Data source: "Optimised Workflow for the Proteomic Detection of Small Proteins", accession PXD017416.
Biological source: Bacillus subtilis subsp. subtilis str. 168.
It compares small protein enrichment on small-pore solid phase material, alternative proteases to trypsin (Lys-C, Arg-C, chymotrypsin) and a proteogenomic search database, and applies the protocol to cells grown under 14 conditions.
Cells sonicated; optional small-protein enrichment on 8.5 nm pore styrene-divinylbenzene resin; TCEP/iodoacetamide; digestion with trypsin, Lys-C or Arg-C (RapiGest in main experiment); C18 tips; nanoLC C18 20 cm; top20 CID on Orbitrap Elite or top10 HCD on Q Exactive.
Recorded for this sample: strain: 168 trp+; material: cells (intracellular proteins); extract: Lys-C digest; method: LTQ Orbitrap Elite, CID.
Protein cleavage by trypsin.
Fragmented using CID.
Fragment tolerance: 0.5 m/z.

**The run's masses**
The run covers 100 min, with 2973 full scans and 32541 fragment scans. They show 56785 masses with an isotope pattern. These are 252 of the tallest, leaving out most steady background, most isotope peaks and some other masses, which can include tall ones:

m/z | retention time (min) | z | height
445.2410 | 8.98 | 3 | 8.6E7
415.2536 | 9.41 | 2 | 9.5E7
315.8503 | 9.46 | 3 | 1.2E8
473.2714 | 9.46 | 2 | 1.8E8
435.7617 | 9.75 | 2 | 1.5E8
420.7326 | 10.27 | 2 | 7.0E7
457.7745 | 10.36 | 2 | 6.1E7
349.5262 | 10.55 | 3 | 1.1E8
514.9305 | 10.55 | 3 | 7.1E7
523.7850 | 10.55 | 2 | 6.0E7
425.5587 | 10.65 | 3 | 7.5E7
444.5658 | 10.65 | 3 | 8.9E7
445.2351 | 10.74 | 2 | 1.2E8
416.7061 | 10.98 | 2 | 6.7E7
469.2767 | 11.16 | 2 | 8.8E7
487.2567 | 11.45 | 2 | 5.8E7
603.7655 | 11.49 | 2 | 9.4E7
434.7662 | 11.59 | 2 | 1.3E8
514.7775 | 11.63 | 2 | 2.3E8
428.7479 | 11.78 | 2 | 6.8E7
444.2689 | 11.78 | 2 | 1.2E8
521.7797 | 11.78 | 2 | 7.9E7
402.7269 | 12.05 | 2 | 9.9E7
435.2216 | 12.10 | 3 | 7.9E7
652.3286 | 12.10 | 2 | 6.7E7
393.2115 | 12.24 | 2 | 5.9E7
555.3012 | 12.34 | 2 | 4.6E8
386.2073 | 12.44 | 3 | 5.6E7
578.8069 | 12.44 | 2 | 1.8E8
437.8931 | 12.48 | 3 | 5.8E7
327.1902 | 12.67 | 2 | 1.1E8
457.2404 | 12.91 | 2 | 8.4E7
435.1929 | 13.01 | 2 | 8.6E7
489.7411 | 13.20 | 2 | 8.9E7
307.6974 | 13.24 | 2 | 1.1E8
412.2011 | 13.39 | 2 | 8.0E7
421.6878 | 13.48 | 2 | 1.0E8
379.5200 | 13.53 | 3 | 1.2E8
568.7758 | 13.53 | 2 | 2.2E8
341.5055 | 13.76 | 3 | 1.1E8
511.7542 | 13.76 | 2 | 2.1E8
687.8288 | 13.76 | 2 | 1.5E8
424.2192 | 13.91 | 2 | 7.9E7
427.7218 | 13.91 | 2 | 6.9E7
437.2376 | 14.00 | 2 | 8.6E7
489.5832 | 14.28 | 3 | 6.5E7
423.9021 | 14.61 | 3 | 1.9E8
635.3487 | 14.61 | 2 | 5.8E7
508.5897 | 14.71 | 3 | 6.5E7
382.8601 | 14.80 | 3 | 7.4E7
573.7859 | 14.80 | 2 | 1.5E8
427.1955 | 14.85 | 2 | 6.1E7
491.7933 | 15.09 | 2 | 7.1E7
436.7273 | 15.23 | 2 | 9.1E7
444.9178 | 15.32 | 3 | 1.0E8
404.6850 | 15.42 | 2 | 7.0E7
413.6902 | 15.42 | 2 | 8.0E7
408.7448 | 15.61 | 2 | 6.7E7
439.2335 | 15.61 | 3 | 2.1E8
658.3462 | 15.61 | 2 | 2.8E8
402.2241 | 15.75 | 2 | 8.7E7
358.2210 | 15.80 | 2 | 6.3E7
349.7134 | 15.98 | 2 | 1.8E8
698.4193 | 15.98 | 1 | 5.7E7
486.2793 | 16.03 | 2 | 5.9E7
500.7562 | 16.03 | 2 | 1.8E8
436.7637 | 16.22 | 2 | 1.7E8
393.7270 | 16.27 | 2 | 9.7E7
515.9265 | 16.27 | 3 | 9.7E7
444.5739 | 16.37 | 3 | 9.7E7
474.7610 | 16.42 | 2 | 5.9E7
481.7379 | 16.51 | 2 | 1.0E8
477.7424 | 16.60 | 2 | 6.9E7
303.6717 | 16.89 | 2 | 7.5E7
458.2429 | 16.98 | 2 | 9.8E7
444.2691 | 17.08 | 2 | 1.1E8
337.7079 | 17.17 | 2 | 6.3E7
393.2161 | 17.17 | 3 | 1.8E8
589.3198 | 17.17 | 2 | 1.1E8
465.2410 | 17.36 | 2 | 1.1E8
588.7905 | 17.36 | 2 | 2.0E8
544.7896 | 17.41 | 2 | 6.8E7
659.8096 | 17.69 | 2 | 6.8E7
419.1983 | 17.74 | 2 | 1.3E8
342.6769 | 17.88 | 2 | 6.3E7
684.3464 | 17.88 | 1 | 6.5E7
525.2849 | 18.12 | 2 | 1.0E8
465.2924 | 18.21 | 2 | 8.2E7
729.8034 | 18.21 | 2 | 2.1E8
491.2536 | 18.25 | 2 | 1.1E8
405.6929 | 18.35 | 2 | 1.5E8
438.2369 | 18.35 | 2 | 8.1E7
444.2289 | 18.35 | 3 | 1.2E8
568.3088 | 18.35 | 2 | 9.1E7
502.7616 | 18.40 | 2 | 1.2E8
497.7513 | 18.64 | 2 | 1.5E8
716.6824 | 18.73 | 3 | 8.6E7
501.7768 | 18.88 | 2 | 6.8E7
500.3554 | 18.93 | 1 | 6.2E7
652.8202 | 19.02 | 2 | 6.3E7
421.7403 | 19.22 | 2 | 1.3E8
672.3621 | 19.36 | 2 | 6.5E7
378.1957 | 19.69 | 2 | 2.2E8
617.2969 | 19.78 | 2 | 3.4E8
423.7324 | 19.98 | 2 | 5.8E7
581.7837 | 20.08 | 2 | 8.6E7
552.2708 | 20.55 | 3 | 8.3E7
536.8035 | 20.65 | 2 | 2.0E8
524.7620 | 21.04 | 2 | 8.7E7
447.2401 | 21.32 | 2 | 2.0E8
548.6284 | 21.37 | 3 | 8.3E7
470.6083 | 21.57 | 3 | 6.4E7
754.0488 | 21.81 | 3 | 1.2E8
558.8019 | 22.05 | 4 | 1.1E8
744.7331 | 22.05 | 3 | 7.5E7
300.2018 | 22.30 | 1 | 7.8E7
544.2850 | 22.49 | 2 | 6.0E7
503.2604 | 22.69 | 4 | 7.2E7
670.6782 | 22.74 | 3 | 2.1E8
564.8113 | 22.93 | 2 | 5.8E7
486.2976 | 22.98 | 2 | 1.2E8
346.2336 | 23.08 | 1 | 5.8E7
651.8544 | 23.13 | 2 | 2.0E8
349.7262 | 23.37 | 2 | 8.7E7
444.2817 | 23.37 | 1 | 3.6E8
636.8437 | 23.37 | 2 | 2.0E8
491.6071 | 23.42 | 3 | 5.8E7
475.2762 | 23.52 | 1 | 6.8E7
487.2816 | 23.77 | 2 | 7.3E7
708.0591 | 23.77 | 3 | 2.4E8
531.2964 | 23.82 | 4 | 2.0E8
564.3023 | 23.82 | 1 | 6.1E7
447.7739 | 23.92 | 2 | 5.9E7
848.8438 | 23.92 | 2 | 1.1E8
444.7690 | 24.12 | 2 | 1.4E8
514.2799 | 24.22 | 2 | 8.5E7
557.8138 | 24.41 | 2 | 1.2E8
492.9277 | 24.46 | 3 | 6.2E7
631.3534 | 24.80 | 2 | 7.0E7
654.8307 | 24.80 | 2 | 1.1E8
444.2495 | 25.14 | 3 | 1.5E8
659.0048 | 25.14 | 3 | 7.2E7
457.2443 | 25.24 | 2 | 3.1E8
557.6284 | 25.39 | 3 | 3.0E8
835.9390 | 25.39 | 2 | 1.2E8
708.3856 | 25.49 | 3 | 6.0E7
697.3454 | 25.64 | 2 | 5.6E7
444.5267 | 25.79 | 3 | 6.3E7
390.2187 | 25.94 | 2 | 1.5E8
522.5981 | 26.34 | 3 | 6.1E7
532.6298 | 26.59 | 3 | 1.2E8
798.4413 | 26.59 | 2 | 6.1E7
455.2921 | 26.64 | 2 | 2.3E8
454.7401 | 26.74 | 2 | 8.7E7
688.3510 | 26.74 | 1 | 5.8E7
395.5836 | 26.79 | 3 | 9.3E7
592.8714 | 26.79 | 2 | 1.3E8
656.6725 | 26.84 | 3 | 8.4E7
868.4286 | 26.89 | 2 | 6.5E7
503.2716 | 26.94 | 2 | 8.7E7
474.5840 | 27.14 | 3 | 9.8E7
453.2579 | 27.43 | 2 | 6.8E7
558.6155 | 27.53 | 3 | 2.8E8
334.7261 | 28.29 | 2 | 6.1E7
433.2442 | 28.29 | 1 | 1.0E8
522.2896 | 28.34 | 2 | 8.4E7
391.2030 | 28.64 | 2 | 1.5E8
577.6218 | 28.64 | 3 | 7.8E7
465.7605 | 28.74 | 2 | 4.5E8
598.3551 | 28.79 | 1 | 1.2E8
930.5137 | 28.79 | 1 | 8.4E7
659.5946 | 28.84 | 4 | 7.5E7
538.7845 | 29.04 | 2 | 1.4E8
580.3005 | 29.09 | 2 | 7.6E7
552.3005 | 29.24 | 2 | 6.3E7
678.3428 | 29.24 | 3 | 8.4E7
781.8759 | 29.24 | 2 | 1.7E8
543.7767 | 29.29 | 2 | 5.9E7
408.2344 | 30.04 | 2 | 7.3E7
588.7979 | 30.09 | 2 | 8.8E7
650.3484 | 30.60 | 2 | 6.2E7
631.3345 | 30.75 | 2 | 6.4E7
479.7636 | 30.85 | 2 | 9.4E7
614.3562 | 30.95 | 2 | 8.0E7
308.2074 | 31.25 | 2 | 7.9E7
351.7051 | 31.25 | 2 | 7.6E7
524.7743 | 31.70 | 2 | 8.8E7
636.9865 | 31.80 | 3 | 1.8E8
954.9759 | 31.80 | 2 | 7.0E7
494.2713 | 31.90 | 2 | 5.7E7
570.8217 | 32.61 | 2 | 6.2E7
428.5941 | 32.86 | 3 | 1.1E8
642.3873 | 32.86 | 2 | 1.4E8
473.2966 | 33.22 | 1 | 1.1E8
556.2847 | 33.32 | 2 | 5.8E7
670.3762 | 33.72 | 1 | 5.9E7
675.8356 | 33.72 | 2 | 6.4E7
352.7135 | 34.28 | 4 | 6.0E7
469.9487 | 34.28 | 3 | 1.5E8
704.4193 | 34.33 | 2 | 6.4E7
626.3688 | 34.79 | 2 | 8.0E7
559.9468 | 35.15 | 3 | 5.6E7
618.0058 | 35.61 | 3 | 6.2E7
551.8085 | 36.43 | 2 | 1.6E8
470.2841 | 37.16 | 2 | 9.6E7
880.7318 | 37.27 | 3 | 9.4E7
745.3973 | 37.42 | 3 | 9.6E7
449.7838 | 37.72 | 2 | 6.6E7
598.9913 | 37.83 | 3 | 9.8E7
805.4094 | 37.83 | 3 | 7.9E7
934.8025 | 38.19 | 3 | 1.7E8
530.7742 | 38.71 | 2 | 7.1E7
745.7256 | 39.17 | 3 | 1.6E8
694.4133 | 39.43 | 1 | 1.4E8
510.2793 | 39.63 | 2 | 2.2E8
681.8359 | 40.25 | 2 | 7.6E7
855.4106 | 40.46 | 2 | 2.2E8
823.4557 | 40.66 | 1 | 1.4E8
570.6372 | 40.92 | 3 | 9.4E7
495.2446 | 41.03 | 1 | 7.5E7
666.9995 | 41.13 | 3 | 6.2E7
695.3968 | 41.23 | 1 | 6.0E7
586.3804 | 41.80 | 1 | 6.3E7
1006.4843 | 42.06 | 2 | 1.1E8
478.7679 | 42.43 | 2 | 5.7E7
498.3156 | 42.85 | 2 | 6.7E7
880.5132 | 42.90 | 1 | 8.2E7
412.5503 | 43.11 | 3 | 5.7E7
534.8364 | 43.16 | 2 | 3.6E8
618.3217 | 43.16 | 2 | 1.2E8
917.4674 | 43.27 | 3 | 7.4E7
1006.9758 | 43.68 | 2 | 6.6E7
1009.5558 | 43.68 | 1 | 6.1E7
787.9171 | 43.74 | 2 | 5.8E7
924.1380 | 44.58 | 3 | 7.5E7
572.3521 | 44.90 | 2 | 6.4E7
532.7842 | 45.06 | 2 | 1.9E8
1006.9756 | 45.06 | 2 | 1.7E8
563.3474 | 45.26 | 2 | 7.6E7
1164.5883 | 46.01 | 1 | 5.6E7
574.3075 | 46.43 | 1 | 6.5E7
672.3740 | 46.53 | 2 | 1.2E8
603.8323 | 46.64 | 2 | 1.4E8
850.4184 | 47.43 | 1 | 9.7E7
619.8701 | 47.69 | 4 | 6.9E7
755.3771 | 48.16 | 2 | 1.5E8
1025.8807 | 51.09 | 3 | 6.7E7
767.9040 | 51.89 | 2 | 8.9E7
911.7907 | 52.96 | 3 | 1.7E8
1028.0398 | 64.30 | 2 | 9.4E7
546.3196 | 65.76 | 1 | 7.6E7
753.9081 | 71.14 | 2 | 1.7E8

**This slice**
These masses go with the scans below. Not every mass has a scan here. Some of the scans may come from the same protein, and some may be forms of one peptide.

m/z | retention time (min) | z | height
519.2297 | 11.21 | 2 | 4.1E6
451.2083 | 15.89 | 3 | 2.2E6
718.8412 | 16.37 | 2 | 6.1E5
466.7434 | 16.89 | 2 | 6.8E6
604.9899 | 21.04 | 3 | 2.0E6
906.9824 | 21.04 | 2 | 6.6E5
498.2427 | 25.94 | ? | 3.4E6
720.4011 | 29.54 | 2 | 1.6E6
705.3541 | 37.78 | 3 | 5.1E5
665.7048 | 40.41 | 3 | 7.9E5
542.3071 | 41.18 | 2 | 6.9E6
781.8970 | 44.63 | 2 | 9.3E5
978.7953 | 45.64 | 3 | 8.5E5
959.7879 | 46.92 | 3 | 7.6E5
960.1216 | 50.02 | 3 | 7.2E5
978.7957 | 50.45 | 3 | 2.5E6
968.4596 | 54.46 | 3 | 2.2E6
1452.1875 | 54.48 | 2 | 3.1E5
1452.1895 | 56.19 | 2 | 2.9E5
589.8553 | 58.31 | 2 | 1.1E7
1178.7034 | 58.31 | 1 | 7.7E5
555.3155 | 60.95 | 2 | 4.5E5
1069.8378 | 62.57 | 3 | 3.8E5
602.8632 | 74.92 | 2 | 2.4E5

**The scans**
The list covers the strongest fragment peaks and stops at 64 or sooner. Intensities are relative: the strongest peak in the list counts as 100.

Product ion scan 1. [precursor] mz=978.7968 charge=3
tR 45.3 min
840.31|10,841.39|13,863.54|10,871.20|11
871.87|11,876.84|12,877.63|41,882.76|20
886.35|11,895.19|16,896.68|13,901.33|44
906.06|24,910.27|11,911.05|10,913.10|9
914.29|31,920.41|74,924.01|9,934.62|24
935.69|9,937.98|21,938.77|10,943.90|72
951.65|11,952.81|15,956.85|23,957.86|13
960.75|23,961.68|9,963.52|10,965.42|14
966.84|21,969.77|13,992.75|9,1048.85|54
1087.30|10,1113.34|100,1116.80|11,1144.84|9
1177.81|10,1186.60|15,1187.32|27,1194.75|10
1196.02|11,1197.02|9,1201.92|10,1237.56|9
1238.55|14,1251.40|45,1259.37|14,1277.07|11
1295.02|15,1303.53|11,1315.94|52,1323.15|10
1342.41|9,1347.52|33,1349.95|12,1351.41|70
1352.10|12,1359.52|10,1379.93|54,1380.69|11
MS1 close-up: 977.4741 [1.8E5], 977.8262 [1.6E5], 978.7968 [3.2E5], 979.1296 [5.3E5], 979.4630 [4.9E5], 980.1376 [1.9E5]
Assigned peaks:
1347.52 → y24(2+)
841.39 → b14(2+)
1048.85 → b18(2+)
1113.34 → b19(2+)
1186.60 → b20(2+)
1251.40 → b21(2+)
1315.94 → b22(2+)
877.63 → b22(3+)
1351.41 → b23(2+)
901.33 → b23(3+)
1379.93 → b24(2+)
920.41 → b24(3+)
943.90 → b25(3+)
ID: IQDAVLNEYH[Carbamidomethyl]RLGDTEALEFEEAGAS [10%]; alternatively IQDAVLNE[Carbamidomethyl]YHRLGDTEALEFEEAGAS [5%]; alternatively IQDAVLNEYHRLGD[Carbamidomethyl]TEALEFEEAGAS [5%]; alternatively [Carbamidomethyl]-IQDAVLNEYHRLGDTEALEFEEAGAS [5%]
The doubt is over which residue is modified.
Protein: Putative septation protein SpoVG (spoVG, P28015), if the peptide is right

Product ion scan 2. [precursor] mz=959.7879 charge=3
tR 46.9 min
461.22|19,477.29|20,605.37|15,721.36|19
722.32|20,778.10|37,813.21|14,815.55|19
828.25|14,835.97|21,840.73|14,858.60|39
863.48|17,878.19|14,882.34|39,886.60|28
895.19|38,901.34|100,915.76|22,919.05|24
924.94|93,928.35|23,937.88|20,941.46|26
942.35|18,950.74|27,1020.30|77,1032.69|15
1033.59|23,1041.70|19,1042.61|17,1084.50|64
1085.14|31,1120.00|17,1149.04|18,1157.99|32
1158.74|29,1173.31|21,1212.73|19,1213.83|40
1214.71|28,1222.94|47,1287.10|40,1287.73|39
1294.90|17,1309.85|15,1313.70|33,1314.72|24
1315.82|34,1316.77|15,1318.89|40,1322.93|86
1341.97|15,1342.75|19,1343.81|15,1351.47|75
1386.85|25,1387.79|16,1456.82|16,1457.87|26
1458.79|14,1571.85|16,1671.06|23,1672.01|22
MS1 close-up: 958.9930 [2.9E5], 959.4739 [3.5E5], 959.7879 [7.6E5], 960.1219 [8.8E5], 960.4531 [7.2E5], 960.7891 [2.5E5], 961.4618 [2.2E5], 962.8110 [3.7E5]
Assigned peaks:
1318.89 → y24(2+)
813.21 → b14(2+)
863.48 → b15(2+)
928.35 → b16(2+)
1020.30 → b18(2+)
1084.50 → b19(2+)
1157.99 → b20(2+)
1222.94 → b21(2+)
815.55 → b21(3+)
1287.10 → b22(2+)
858.60 → b22(3+)
1322.93 → b23(2+)
882.34 → b23(3+)
1351.47 → b24(2+)
901.34 → b24(3+)
1386.85 → b25(2+)
924.94 → b25(3+)
1149.04 → b20-H2O(2+)
1213.83 → b21-H2O(2+)
1313.70 → b23-H2O(2+)
919.05 → b16-H2O(2+) or b25-H2O(3+)
ID: IQDAVLNEYHRLGDTEALEFEEAGAS [90%]
Protein: Putative septation protein SpoVG (spoVG, P28015)

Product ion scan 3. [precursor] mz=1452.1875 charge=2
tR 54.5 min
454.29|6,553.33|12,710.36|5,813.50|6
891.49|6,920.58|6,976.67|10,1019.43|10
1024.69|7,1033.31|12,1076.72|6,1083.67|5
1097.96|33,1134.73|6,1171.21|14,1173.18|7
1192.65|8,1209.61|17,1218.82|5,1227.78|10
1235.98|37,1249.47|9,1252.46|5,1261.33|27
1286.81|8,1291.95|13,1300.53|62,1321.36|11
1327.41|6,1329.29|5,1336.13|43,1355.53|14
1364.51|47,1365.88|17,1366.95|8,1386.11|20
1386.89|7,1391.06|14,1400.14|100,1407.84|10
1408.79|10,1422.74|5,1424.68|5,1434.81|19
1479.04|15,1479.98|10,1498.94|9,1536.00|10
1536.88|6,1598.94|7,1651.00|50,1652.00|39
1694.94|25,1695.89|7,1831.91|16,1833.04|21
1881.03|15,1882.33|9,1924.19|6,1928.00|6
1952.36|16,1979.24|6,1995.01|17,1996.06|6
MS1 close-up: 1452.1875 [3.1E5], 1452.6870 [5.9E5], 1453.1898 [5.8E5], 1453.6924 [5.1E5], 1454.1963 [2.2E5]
Against scan 2, this peptide measures about 26.02 Da heavier. Shifted by that mass, divided by the ion's charge: that scan's b18(2+) to 1033.31, b19(2+) to 1097.96, b20(2+) to 1171.21, b21(2+) to 1235.98, b22(2+) to 1300.53.
Assigned peaks:
710.36 → y7
1694.94 → y16
1831.91 → y17
1995.01 → y18
1261.33 → y23(2+)
454.29 → b4
553.33 → b5
1209.61 → b10
1365.88 → b11
1479.04 → b12
1536.00 → b13
1651.00 → b14
1881.03 → b16
976.67 → b17(2+)
1033.31 → b18(2+)
1097.96 → b19(2+)
1171.21 → b20(2+)
1235.98 → b21(2+)
1300.53 → b22(2+)
1336.13 → b23(2+)
1364.51 → b24(2+)
1400.14 → b25(2+)
1134.73 → y11-H2O
1407.84 → y14-H2O
1252.46 → y23-H2O(2+)
891.49 → b8-H2O
1192.65 → b10-NH3
1924.19 → a17
1366.95 → b11 isotope
1408.79 → y14-H2O isotope
1479.98 → b12 isotope
1536.88 → b13 isotope
1652.00 → b14 isotope
1695.89 → y16 isotope
1833.04 → y17 isotope
1996.06 → y18 isotope
ID: [Delta:H(2)C(2)]-IQDAVLNEYHRLGDTEALEFEEAGAS [85%]
Protein: Putative septation protein SpoVG (spoVG, P28015)

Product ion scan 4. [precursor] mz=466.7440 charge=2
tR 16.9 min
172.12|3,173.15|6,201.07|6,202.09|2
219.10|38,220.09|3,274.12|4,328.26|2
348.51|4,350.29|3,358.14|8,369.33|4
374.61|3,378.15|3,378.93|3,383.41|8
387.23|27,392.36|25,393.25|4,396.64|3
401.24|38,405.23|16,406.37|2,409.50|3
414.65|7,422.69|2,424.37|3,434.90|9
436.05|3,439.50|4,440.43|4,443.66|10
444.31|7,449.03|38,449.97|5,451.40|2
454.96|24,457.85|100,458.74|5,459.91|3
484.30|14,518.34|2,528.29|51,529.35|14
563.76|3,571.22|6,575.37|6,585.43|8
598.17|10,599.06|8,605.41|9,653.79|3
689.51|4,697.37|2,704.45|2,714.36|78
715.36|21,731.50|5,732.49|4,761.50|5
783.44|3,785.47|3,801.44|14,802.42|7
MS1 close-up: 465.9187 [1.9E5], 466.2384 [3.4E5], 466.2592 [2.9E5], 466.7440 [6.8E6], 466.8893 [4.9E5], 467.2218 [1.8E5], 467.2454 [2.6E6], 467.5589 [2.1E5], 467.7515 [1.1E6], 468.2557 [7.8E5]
Assigned peaks:
219.10 → y2
405.23 → y4
518.34 → y5
575.37 → y6
731.50 → y7
358.14 → b3
528.29 → b5
585.43 → b6
714.36 → b7
801.44 → b8
401.24 → b8(2+)
697.37 → b7-NH3
783.44 → b8-H2O
387.23 → y4-H2O or a4
457.85 → precursor-H2O(2+)
406.37 → y4 isotope
529.35 → b5 isotope
715.36 → b7 isotope
802.42 → b8 isotope
ID: SNRGIGESL [99%]
Protein: Transcriptional regulatory protein DegU (degU, P13800)

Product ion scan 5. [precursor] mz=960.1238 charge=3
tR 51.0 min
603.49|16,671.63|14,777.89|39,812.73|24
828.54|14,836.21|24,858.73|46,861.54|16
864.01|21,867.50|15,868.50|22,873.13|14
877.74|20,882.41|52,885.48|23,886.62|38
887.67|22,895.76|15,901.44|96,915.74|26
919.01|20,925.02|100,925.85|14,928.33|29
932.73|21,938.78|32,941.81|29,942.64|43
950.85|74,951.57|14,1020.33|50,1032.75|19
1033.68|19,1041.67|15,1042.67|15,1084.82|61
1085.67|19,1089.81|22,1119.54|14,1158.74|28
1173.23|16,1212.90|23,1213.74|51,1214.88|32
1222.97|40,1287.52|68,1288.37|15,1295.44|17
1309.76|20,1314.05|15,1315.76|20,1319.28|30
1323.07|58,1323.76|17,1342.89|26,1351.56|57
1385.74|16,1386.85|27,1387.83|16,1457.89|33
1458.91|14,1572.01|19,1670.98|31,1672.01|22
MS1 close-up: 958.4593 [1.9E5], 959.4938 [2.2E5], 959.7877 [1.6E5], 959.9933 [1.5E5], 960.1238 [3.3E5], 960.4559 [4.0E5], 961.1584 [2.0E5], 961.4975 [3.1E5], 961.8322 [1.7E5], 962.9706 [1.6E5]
Assigned peaks:
1119.54 → y20(2+)
864.01 → b15(2+)
928.33 → b16(2+)
1020.33 → b18(2+)
1084.82 → b19(2+)
1158.74 → b20(2+)
1222.97 → b21(2+)
1287.52 → b22(2+)
1323.07 → b23(2+)
1351.56 → b24(2+)
901.44 → b24(3+)
1309.76 → y24-H2O(2+)
867.50 → b8-NH3
ID: IQ[Deamidated]DAVLNEYHRLGDTEALEFEEAGAS [35%]; alternatively IQDAVLNEYHR[Deamidated]LGDTEALEFEEAGAS [25%]; alternatively IQDAVLN[Deamidated]EYHRLGDTEALEFEEAGAS [15%]
The doubt is over which residue is modified.
Protein: Putative septation protein SpoVG (spoVG, P28015), if the peptide is right

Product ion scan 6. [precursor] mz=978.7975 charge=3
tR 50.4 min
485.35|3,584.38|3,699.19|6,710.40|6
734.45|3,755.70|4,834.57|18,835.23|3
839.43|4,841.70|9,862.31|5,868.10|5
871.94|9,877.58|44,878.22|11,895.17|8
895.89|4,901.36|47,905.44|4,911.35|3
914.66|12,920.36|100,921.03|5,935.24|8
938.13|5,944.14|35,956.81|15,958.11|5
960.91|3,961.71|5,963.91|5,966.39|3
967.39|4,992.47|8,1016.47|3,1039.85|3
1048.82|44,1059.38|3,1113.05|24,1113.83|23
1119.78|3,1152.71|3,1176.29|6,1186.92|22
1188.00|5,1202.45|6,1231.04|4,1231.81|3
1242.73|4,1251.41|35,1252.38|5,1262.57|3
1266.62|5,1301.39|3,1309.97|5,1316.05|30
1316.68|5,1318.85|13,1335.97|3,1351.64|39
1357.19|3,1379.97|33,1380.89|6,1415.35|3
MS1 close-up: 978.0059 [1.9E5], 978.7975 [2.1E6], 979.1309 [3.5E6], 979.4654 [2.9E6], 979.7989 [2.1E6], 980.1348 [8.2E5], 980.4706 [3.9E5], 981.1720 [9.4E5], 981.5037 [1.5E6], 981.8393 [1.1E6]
Against scan 2, this peptide measures about 57.03 Da heavier. Recurring here: that scan's y24(2+). Shifted by that mass, divided by the ion's charge: that scan's b14(2+) to 841.70, b16(2+) to 956.81, b18(2+) to 1048.82, b19(2+) to 1113.05, b20(2+) to 1186.92.
Assigned peaks:
710.40 → y7
839.43 → y8
1119.78 → y20(2+)
1176.29 → y21(2+)
1318.85 → y24(2+)
485.35 → b4
584.38 → b5
841.70 → b14(2+)
956.81 → b16(2+)
992.47 → b17(2+)
1048.82 → b18(2+)
1113.05 → b19(2+)
1186.92 → b20(2+)
1251.41 → b21(2+)
834.57 → b21(3+)
1316.05 → b22(2+)
877.58 → b22(3+)
901.36 → b23(3+)
1379.97 → b24(2+)
920.36 → b24(3+)
1415.35 → b25(2+)
944.14 → b25(3+)
ID: [Carbamidomethyl]-IQDAVLNEYHRLGDTEALEFEEAGAS [55%]; alternatively IQD[Carbamidomethyl]AVLNEYHRLGDTEALEFEEAGAS [10%]
The doubt is over which residue is modified.
Protein: Putative septation protein SpoVG (spoVG, P28015), if the peptide is right

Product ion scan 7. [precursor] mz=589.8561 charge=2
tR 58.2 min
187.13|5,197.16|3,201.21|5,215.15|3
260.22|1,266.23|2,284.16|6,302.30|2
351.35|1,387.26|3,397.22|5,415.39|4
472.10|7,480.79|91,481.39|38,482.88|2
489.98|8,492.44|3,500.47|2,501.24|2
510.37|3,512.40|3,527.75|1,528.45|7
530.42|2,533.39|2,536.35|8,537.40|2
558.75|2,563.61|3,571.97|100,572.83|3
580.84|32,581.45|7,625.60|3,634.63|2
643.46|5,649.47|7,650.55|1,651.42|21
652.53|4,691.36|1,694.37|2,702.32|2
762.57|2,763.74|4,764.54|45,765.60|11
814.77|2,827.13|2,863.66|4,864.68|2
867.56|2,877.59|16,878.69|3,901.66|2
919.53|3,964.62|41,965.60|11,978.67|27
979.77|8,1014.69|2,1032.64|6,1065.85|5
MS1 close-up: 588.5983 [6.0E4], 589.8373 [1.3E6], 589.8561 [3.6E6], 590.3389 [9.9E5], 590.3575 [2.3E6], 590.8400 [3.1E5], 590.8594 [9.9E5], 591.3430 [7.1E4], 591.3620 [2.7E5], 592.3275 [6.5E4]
Assigned peaks:
260.22 → y2
536.35 → y4
651.42 → y5
764.54 → y6
877.59 → y7
978.67 → y8
489.98 → y8(2+)
201.21 → b2
302.30 → b3
415.39 → b4
528.45 → b5
643.46 → b6
919.53 → b8
1032.64 → b9
284.16 → b3-H2O
510.37 → b5-H2O
1014.69 → b9-H2O
387.26 → a4
580.84 → precursor-H2O(2+)
537.40 → y4 isotope
652.53 → y5 isotope
765.60 → y6 isotope
878.69 → y7 isotope
979.77 → y8 isotope
ID: LSTLIDYLLK [99%]
Protein: 4-hydroxy-tetrahydrodipicolinate synthase (dapA, Q04796)

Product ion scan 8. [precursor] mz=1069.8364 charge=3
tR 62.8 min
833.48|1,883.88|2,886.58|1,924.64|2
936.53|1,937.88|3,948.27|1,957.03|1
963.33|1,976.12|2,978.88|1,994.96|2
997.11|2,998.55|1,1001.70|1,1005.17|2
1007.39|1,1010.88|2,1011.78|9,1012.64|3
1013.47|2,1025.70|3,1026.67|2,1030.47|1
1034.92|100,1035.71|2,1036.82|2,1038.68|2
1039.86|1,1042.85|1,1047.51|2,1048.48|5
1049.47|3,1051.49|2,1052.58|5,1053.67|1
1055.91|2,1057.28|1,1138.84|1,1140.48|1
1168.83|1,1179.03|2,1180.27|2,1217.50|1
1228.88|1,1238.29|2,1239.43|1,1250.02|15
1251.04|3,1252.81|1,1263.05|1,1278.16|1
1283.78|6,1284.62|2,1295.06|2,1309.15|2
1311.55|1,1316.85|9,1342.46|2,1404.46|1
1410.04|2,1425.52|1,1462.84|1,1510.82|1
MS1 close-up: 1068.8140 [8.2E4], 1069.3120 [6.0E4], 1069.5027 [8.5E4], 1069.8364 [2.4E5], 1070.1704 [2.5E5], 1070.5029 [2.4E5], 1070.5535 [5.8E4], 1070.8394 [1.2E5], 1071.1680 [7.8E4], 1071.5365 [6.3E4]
Assigned peaks: -
ID: no confident match

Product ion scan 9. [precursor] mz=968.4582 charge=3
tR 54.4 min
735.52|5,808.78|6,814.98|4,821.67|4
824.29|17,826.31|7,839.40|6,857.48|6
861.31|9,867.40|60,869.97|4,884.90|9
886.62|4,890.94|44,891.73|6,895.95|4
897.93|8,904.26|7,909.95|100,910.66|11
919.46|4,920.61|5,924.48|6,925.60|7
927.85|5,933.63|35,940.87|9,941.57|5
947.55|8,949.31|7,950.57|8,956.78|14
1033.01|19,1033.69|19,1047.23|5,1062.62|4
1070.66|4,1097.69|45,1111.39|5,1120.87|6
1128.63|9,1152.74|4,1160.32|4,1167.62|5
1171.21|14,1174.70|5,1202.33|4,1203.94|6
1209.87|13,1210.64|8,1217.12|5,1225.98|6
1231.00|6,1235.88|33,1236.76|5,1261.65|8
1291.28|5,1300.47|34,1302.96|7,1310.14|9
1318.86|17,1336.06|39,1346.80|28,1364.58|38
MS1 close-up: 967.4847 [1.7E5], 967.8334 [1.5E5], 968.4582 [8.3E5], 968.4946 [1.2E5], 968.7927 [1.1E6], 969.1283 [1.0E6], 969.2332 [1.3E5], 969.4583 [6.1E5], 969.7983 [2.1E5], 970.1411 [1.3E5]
The same neutral mass as scan 3, at another charge and at about the same time. The peaks in common include that scan's b18(2+), b19(2+), b20(2+), b21(2+), b22(2+), b23(2+) and b24(2+).
Assigned peaks:
1062.62 → y19(2+)
1318.86 → y24(2+)
940.87 → b16(2+)
1033.01 → b18(2+)
1097.69 → b19(2+)
1171.21 → b20(2+)
1235.88 → b21(2+)
824.29 → b21(3+)
1300.47 → b22(2+)
1336.06 → b23(2+)
890.94 → b23(3+)
1364.58 → b24(2+)
909.95 → b24(3+)
933.63 → b25(3+)
867.40 → b22(3+) or b15-H2O(2+)
ID: [Delta:H(2)C(2)]-IQDAVLNEYHRLGDTEALEFEEAGAS [80%]
Protein: Putative septation protein SpoVG (spoVG, P28015), if the peptide is right

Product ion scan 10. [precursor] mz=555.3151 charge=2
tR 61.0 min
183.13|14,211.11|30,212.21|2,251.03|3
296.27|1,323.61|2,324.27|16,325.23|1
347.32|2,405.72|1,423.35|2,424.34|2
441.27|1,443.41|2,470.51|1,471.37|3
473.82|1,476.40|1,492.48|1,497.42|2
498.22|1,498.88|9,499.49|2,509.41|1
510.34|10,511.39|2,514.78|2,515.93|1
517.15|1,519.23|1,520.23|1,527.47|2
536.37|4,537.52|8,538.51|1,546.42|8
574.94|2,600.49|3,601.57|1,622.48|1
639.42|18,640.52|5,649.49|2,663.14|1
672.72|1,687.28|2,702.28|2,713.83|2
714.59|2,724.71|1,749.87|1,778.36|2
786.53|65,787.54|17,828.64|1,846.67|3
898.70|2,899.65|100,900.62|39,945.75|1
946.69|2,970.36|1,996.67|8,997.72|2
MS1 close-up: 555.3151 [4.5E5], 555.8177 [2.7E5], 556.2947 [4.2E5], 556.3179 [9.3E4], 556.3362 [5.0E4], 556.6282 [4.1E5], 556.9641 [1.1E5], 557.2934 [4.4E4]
Assigned peaks:
347.32 → y3
510.34 → y4
639.42 → y5
786.53 → y6
899.65 → y7
211.11 → b2
324.27 → b3
471.37 → b4
600.49 → b5
846.67 → b7-H2O
183.13 → a2
443.41 → a4
546.42 → precursor-H2O(2+)
511.39 → y4 isotope
601.57 → b5 isotope
640.52 → y5 isotope
787.54 → y6 isotope
900.62 → y7 isotope
ID: [Delta:H(2)C(2)]-IALFEYTVK [50%]
Protein: 4-hydroxy-tetrahydrodipicolinate synthase (dapA, Q04796), if the peptide is right

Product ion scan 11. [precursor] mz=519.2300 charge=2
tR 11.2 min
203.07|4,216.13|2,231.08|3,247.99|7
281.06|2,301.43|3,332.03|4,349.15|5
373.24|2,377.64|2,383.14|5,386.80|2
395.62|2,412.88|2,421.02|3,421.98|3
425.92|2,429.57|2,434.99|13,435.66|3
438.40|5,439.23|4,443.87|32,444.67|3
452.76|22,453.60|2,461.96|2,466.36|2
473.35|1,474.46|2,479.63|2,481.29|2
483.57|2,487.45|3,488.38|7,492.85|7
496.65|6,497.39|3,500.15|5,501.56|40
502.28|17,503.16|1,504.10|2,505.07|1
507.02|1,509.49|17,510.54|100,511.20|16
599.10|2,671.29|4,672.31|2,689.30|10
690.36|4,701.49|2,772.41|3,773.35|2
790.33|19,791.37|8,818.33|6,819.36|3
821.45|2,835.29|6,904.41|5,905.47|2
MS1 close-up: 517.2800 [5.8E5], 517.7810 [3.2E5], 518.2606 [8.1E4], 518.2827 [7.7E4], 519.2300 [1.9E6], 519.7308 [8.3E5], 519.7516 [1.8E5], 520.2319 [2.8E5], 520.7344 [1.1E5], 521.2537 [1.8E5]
Assigned peaks: -
ID: unknown

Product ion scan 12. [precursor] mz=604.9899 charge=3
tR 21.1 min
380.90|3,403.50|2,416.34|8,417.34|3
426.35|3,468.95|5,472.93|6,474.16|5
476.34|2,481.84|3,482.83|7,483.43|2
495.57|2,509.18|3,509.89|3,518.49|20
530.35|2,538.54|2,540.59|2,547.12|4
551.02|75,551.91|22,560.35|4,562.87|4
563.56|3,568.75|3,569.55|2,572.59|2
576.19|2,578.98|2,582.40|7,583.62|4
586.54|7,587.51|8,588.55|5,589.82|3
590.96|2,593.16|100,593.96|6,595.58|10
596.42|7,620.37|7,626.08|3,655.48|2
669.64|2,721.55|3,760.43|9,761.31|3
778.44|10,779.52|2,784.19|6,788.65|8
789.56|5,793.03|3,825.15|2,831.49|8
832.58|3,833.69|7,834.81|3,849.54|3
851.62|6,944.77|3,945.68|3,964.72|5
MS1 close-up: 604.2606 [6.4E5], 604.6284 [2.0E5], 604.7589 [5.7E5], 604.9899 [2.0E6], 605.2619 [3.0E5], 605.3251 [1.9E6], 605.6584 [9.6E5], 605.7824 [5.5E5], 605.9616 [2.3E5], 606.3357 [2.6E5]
Assigned peaks:
476.34 → y4
620.37 → y6
721.55 → y7
778.44 → y8
849.54 → y9
655.48 → b6
851.62 → b8
964.72 → b9
518.49 → b10(2+)
760.43 → y8-H2O
416.34 → y9-H2O(2+)
761.31 → y8-H2O isotope
779.52 → y8 isotope
ID: EVNGRVPVIAGTGSNNTK [99%]
Protein: 4-hydroxy-tetrahydrodipicolinate synthase (dapA, Q04796)

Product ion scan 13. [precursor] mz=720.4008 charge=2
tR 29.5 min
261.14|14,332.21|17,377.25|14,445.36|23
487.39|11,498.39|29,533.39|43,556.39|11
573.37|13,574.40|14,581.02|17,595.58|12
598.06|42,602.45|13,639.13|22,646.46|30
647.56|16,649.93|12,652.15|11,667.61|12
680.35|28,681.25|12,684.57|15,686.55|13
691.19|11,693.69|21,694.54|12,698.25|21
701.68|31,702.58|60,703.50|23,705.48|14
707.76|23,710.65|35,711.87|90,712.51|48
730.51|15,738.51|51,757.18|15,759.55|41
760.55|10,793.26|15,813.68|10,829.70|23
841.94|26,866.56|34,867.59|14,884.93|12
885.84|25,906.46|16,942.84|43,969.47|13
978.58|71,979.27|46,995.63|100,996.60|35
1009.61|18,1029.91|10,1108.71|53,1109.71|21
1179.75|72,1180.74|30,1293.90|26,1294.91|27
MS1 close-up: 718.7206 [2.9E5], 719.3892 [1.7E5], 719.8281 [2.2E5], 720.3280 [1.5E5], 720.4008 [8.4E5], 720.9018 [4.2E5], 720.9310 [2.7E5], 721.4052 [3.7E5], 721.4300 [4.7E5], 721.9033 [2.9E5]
Assigned peaks:
261.14 → y2
332.21 → y3
445.36 → y4
574.40 → y5
702.58 → y6
738.51 → b7
866.56 → b8
995.63 → b9
498.39 → b9(2+)
1108.71 → b10
1179.75 → b11
1293.90 → b12
978.58 → b9-NH3
556.39 → y5-H2O or y10-H2O(2+)
711.87 → precursor-H2O(2+)
703.50 → y6 isotope
867.59 → b8 isotope
996.60 → b9 isotope
1109.71 → b10 isotope
1180.74 → b11 isotope
ID: [Delta:H(2)C(2)]-RAGINTVQELANK [55%]
Protein: DNA-directed RNA polymerase subunit alpha (rpoA, P20429), if the peptide is right

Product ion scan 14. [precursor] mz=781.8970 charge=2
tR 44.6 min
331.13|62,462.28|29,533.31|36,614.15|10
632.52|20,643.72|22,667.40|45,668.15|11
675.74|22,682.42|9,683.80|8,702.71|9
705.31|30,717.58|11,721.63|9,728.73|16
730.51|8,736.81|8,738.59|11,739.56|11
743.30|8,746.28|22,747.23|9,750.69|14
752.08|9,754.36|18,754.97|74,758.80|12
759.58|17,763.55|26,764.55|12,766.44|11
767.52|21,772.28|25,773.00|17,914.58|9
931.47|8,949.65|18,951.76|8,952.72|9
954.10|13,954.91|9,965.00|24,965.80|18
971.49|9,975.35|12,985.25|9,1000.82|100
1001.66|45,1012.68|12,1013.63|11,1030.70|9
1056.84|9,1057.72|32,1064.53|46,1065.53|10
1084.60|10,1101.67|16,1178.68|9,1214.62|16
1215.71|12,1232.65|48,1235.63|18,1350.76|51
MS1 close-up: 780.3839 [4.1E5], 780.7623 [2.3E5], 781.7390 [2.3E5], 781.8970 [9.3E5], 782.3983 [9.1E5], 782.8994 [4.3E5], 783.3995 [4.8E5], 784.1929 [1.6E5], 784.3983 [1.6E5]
Assigned peaks:
331.13 → y3
462.28 → y4
533.31 → y5
632.52 → y6
949.65 → y9
1064.53 → y10
1178.68 → y11
1235.63 → y12
1350.76 → y13
614.15 → b6
1030.70 → b10
1101.67 → b11
1232.65 → b12
766.44 → b8-H2O
1012.68 → b10-H2O
1084.60 → b11-NH3
1214.62 → b12-H2O
773.00 → precursor-H2O(2+)
1065.53 → y10 isotope
1215.71 → b12-H2O isotope
ID: VIDGNN[Deamidated]GLFVAMPSK [98%]
Protein: Putative septation protein SpoVG (spoVG, P28015)

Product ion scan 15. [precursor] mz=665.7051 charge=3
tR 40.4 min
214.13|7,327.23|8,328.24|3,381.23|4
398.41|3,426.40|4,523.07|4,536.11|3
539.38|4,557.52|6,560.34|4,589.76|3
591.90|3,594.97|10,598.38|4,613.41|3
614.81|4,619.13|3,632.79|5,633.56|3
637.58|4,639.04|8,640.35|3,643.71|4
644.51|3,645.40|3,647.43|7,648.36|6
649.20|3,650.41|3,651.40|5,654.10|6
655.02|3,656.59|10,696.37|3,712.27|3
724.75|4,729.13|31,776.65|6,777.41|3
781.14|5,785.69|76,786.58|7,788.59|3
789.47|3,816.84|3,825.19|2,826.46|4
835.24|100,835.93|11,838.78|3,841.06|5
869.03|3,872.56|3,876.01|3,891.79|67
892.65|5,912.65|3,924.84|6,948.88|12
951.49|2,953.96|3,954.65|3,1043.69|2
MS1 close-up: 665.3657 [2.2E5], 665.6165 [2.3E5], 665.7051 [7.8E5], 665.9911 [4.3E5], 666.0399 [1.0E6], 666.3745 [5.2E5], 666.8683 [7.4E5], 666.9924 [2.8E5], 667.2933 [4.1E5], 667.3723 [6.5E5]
Assigned peaks:
614.81 → y10(2+)
729.13 → y12(2+)
785.69 → y13(2+)
835.24 → y14(2+)
891.79 → y15(2+)
594.97 → y15(3+)
948.88 → y16(2+)
214.13 → b2
327.23 → b3
426.40 → b4
539.38 → b5
ID: VNIVIIDDHQLFREGVK [99%]
Protein: Transcriptional regulatory protein DegU (degU, P13800)

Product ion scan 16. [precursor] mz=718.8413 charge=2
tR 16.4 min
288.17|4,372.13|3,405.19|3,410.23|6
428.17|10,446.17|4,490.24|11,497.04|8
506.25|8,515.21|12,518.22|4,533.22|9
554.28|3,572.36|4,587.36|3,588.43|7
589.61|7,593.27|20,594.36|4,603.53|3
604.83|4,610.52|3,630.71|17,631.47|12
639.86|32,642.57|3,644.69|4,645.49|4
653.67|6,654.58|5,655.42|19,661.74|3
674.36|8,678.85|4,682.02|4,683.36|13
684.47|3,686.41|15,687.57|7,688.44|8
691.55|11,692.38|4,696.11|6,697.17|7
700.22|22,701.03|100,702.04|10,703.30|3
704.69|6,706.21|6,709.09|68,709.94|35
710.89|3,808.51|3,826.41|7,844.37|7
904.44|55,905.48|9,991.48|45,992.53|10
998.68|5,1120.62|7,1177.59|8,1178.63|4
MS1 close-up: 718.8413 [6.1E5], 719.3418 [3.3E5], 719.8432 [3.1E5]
Assigned peaks:
405.19 → y3
506.25 → y4
593.27 → y5
706.21 → y6
904.44 → y8
991.48 → y9
1120.62 → y10
1177.59 → y11
639.86 → y12(2+)
446.17 → b5
533.22 → b6
844.37 → b9
688.44 → y6-H2O
428.17 → b5-H2O
515.21 → b6-H2O
826.41 → b9-H2O
703.30 → a8
594.36 → y5 isotope
905.48 → y8 isotope
992.53 → y9 isotope
1178.63 → y11 isotope
ID: GTTGESPTLSTEEK [99%]
Protein: 4-hydroxy-tetrahydrodipicolinate synthase (dapA, Q04796)

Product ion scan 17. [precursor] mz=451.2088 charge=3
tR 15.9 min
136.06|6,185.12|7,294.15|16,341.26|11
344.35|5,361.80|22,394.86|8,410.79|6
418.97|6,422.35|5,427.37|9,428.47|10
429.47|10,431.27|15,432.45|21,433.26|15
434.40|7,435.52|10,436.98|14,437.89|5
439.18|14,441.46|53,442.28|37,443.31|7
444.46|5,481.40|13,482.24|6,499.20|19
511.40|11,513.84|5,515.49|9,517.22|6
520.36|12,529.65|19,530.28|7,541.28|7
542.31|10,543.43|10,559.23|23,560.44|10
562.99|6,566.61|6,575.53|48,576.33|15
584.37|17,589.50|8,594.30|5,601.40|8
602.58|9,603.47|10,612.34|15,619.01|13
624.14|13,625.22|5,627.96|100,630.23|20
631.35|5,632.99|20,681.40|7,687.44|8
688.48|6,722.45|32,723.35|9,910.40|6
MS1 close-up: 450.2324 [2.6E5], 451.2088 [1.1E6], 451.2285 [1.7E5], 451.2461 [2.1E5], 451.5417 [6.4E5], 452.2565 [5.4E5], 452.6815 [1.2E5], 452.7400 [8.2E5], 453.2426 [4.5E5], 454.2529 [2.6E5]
Assigned peaks:
294.15 → y2
431.27 → y3
559.23 → y4
722.45 → y5
361.80 → y5(2+)
427.37 → y6(2+)
910.40 → y7
520.36 → y8(2+)
584.37 → y9(2+)
627.96 → y10(2+)
185.12 → b2
499.20 → b5
630.23 → b6
529.65 → b9(2+)
603.47 → b10(2+)
541.28 → y4-H2O
542.31 → y4-NH3
511.40 → y8-H2O(2+)
594.30 → b10-H2O(2+)
136.06 → imm(Y)
631.35 → b6 isotope
723.35 → y5 isotope
ID: PSQEGMYQHFK [99%]
Protein: 4-hydroxy-tetrahydrodipicolinate synthase (dapA, Q04796)

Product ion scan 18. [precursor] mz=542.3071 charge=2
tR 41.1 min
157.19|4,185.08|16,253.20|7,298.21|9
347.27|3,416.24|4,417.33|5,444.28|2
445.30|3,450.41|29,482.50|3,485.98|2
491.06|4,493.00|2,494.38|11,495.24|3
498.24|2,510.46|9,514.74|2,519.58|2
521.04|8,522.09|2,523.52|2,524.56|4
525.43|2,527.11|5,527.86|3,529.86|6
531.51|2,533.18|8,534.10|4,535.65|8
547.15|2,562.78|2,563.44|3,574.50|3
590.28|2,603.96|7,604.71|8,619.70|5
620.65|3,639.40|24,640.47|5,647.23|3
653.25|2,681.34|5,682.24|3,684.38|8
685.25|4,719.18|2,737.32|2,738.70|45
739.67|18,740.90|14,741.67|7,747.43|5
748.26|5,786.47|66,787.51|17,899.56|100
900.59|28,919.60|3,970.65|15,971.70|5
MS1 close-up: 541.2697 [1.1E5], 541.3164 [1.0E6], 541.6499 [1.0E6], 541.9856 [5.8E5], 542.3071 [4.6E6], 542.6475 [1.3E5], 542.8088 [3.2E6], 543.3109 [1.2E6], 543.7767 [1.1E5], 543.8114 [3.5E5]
Assigned peaks:
347.27 → y3
510.46 → y4
639.40 → y5
786.47 → y6
899.56 → y7
450.41 → y7(2+)
970.65 → y8
185.08 → b2
298.21 → b3
445.30 → b4
574.50 → b5
737.32 → b6
919.60 → b8-H2O
157.19 → a2
640.47 → y5 isotope
787.51 → y6 isotope
900.59 → y7 isotope
971.70 → y8 isotope
ID: IALFEYTVK [99%]
Protein: 4-hydroxy-tetrahydrodipicolinate synthase (dapA, Q04796)

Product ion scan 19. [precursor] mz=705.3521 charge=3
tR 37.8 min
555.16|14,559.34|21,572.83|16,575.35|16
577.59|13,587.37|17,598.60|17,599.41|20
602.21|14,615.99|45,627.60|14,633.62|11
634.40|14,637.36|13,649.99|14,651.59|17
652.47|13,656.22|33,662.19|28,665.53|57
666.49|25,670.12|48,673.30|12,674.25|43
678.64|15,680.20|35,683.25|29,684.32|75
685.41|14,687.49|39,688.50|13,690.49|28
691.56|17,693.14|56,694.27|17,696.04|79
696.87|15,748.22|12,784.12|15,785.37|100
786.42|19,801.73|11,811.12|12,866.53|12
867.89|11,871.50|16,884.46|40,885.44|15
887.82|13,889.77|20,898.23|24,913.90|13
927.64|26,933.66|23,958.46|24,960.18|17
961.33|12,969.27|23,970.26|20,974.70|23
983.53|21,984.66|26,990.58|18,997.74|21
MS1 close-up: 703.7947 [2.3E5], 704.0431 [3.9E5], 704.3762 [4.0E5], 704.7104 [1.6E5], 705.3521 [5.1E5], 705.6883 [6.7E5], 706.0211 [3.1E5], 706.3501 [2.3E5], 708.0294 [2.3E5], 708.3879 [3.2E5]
Assigned peaks:
587.37 → y4
684.32 → y5
785.37 → y6
884.46 → y7
572.83 → y9(2+)
871.50 → b9
559.34 → b11(2+)
615.99 → b12(2+)
665.53 → b13(2+)
927.64 → b17(2+)
984.66 → b18(2+) or y18-H2O(2+)
786.42 → y6 isotope
885.44 → y7 isotope
ID: KAEEAGVDAVM[Oxidation]LVTPYYNK [99%]
Protein: 4-hydroxy-tetrahydrodipicolinate synthase (dapA, Q04796)

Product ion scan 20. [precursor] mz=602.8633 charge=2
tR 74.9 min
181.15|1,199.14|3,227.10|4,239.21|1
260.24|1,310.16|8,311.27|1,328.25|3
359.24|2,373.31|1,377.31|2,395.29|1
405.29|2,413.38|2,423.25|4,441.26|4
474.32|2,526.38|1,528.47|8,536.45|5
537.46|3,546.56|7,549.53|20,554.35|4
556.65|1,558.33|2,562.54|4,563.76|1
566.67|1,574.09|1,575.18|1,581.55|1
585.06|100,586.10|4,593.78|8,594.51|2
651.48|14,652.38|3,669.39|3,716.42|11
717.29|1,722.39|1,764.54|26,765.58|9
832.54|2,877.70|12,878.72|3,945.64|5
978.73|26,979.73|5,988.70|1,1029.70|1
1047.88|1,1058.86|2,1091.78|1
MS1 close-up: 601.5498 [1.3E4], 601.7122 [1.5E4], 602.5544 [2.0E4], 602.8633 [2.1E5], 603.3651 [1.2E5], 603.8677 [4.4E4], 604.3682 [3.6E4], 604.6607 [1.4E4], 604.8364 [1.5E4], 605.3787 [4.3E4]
Assigned peaks: -
ID: no reliable match

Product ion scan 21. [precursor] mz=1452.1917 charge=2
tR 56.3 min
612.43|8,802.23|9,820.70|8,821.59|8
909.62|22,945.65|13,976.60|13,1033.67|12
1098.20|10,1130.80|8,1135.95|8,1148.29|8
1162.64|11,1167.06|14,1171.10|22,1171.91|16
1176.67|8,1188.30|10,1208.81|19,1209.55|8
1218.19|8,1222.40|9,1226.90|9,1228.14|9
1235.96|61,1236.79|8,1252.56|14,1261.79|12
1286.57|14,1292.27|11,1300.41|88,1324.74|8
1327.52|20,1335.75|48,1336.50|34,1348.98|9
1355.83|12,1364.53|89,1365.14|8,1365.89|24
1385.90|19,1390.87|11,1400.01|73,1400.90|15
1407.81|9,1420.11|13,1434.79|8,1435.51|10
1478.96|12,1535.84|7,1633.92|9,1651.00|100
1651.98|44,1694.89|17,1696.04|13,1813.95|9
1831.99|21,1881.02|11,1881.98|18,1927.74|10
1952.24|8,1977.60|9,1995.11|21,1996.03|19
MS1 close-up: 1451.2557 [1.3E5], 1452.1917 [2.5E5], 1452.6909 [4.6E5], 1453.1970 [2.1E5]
The same precursor as scan 3, but 2 min later. The peaks in common include scan 3's b21(2+), b22(2+), b23(2+), b24(2+), b25(2+), y16, y17 and y18.
Assigned peaks:
1694.89 → y16
1831.99 → y17
1995.11 → y18
909.62 → b8
1365.89 → b11
1478.96 → b12
1535.84 → b13
1651.00 → b14
1881.02 → b16
1952.24 → b17
976.60 → b17(2+)
1235.96 → b21(2+)
1300.41 → b22(2+)
1335.75 → b23(2+)
1364.53 → b24(2+)
1400.01 → b25(2+)
1407.81 → y14-H2O
1813.95 → y17-H2O
1633.92 → b14-NH3
1651.98 → b14 isotope
1696.04 → y16 isotope
1996.03 → y18 isotope
ID: [Delta:H(2)C(2)]-IQDAVLNEYHRLGDTEALEFEEAGAS [75%]
Protein: Putative septation protein SpoVG (spoVG, P28015), if the peptide is right

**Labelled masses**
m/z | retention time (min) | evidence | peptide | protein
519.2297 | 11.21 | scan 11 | unknown | -
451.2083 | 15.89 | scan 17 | PSQEGMYQHFK | dapA
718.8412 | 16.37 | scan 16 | GTTGESPTLSTEEK | dapA
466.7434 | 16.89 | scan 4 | SNRGIGESL | degU
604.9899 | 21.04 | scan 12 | EVNGRVPVIAGTGSNNTK | dapA
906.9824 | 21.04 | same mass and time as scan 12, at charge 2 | EVNGRVPVIAGTGSNNTK | dapA
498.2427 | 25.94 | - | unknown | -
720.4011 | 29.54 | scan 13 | [Delta:H(2)C(2)]-RAGINTVQELANK (uncertain) | rpoA, if the peptide is right
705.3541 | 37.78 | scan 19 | KAEEAGVDAVM[Oxidation]LVTPYYNK | dapA
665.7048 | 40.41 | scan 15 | VNIVIIDDHQLFREGVK | degU
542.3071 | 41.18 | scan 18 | IALFEYTVK | dapA
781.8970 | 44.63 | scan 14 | VIDGNN[Deamidated]GLFVAMPSK | spoVG
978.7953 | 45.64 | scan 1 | IQDAVLNEYH[Carbamidomethyl]RLGDTEALEFEEAGAS (only a guess) | spoVG, if the peptide is right
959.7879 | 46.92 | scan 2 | IQDAVLNEYHRLGDTEALEFEEAGAS | spoVG
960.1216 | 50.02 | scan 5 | IQ[Deamidated]DAVLNEYHRLGDTEALEFEEAGAS (only a guess) | spoVG, if the peptide is right
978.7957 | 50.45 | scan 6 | [Carbamidomethyl]-IQDAVLNEYHRLGDTEALEFEEAGAS (uncertain) | spoVG, if the peptide is right
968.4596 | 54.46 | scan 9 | [Delta:H(2)C(2)]-IQDAVLNEYHRLGDTEALEFEEAGAS (uncertain) | spoVG, if the peptide is right
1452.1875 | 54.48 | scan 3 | [Delta:H(2)C(2)]-IQDAVLNEYHRLGDTEALEFEEAGAS | spoVG
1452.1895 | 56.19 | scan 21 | [Delta:H(2)C(2)]-IQDAVLNEYHRLGDTEALEFEEAGAS (uncertain) | spoVG, if the peptide is right
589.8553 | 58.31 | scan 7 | LSTLIDYLLK | dapA
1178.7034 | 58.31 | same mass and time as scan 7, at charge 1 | LSTLIDYLLK | dapA
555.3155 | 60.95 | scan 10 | [Delta:H(2)C(2)]-IALFEYTVK (only a guess) | dapA, if the peptide is right
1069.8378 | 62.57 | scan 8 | unknown | -
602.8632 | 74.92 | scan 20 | unknown | -

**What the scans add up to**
- Scans 2, 3 and 14: 2 peptides of Putative septation protein SpoVG (spoVG, P28015). These scans cover residues 36-50 and 72-97 of its 97 residues. Scans 1, 5, 6, 9 and 21 may belong here too.
- Scans 4 and 15: 2 peptides of Transcriptional regulatory protein DegU (degU, P13800). These scans cover residues 4-20 and 182-190 of its 229 residues.
- Scans 7, 12, 16, 17, 18 and 19: 6 peptides of 4-hydroxy-tetrahydrodipicolinate synthase (dapA, Q04796). These scans cover residues 25-34, 44-84 and 92-121 of its 290 residues. Scan 10 may belong here too.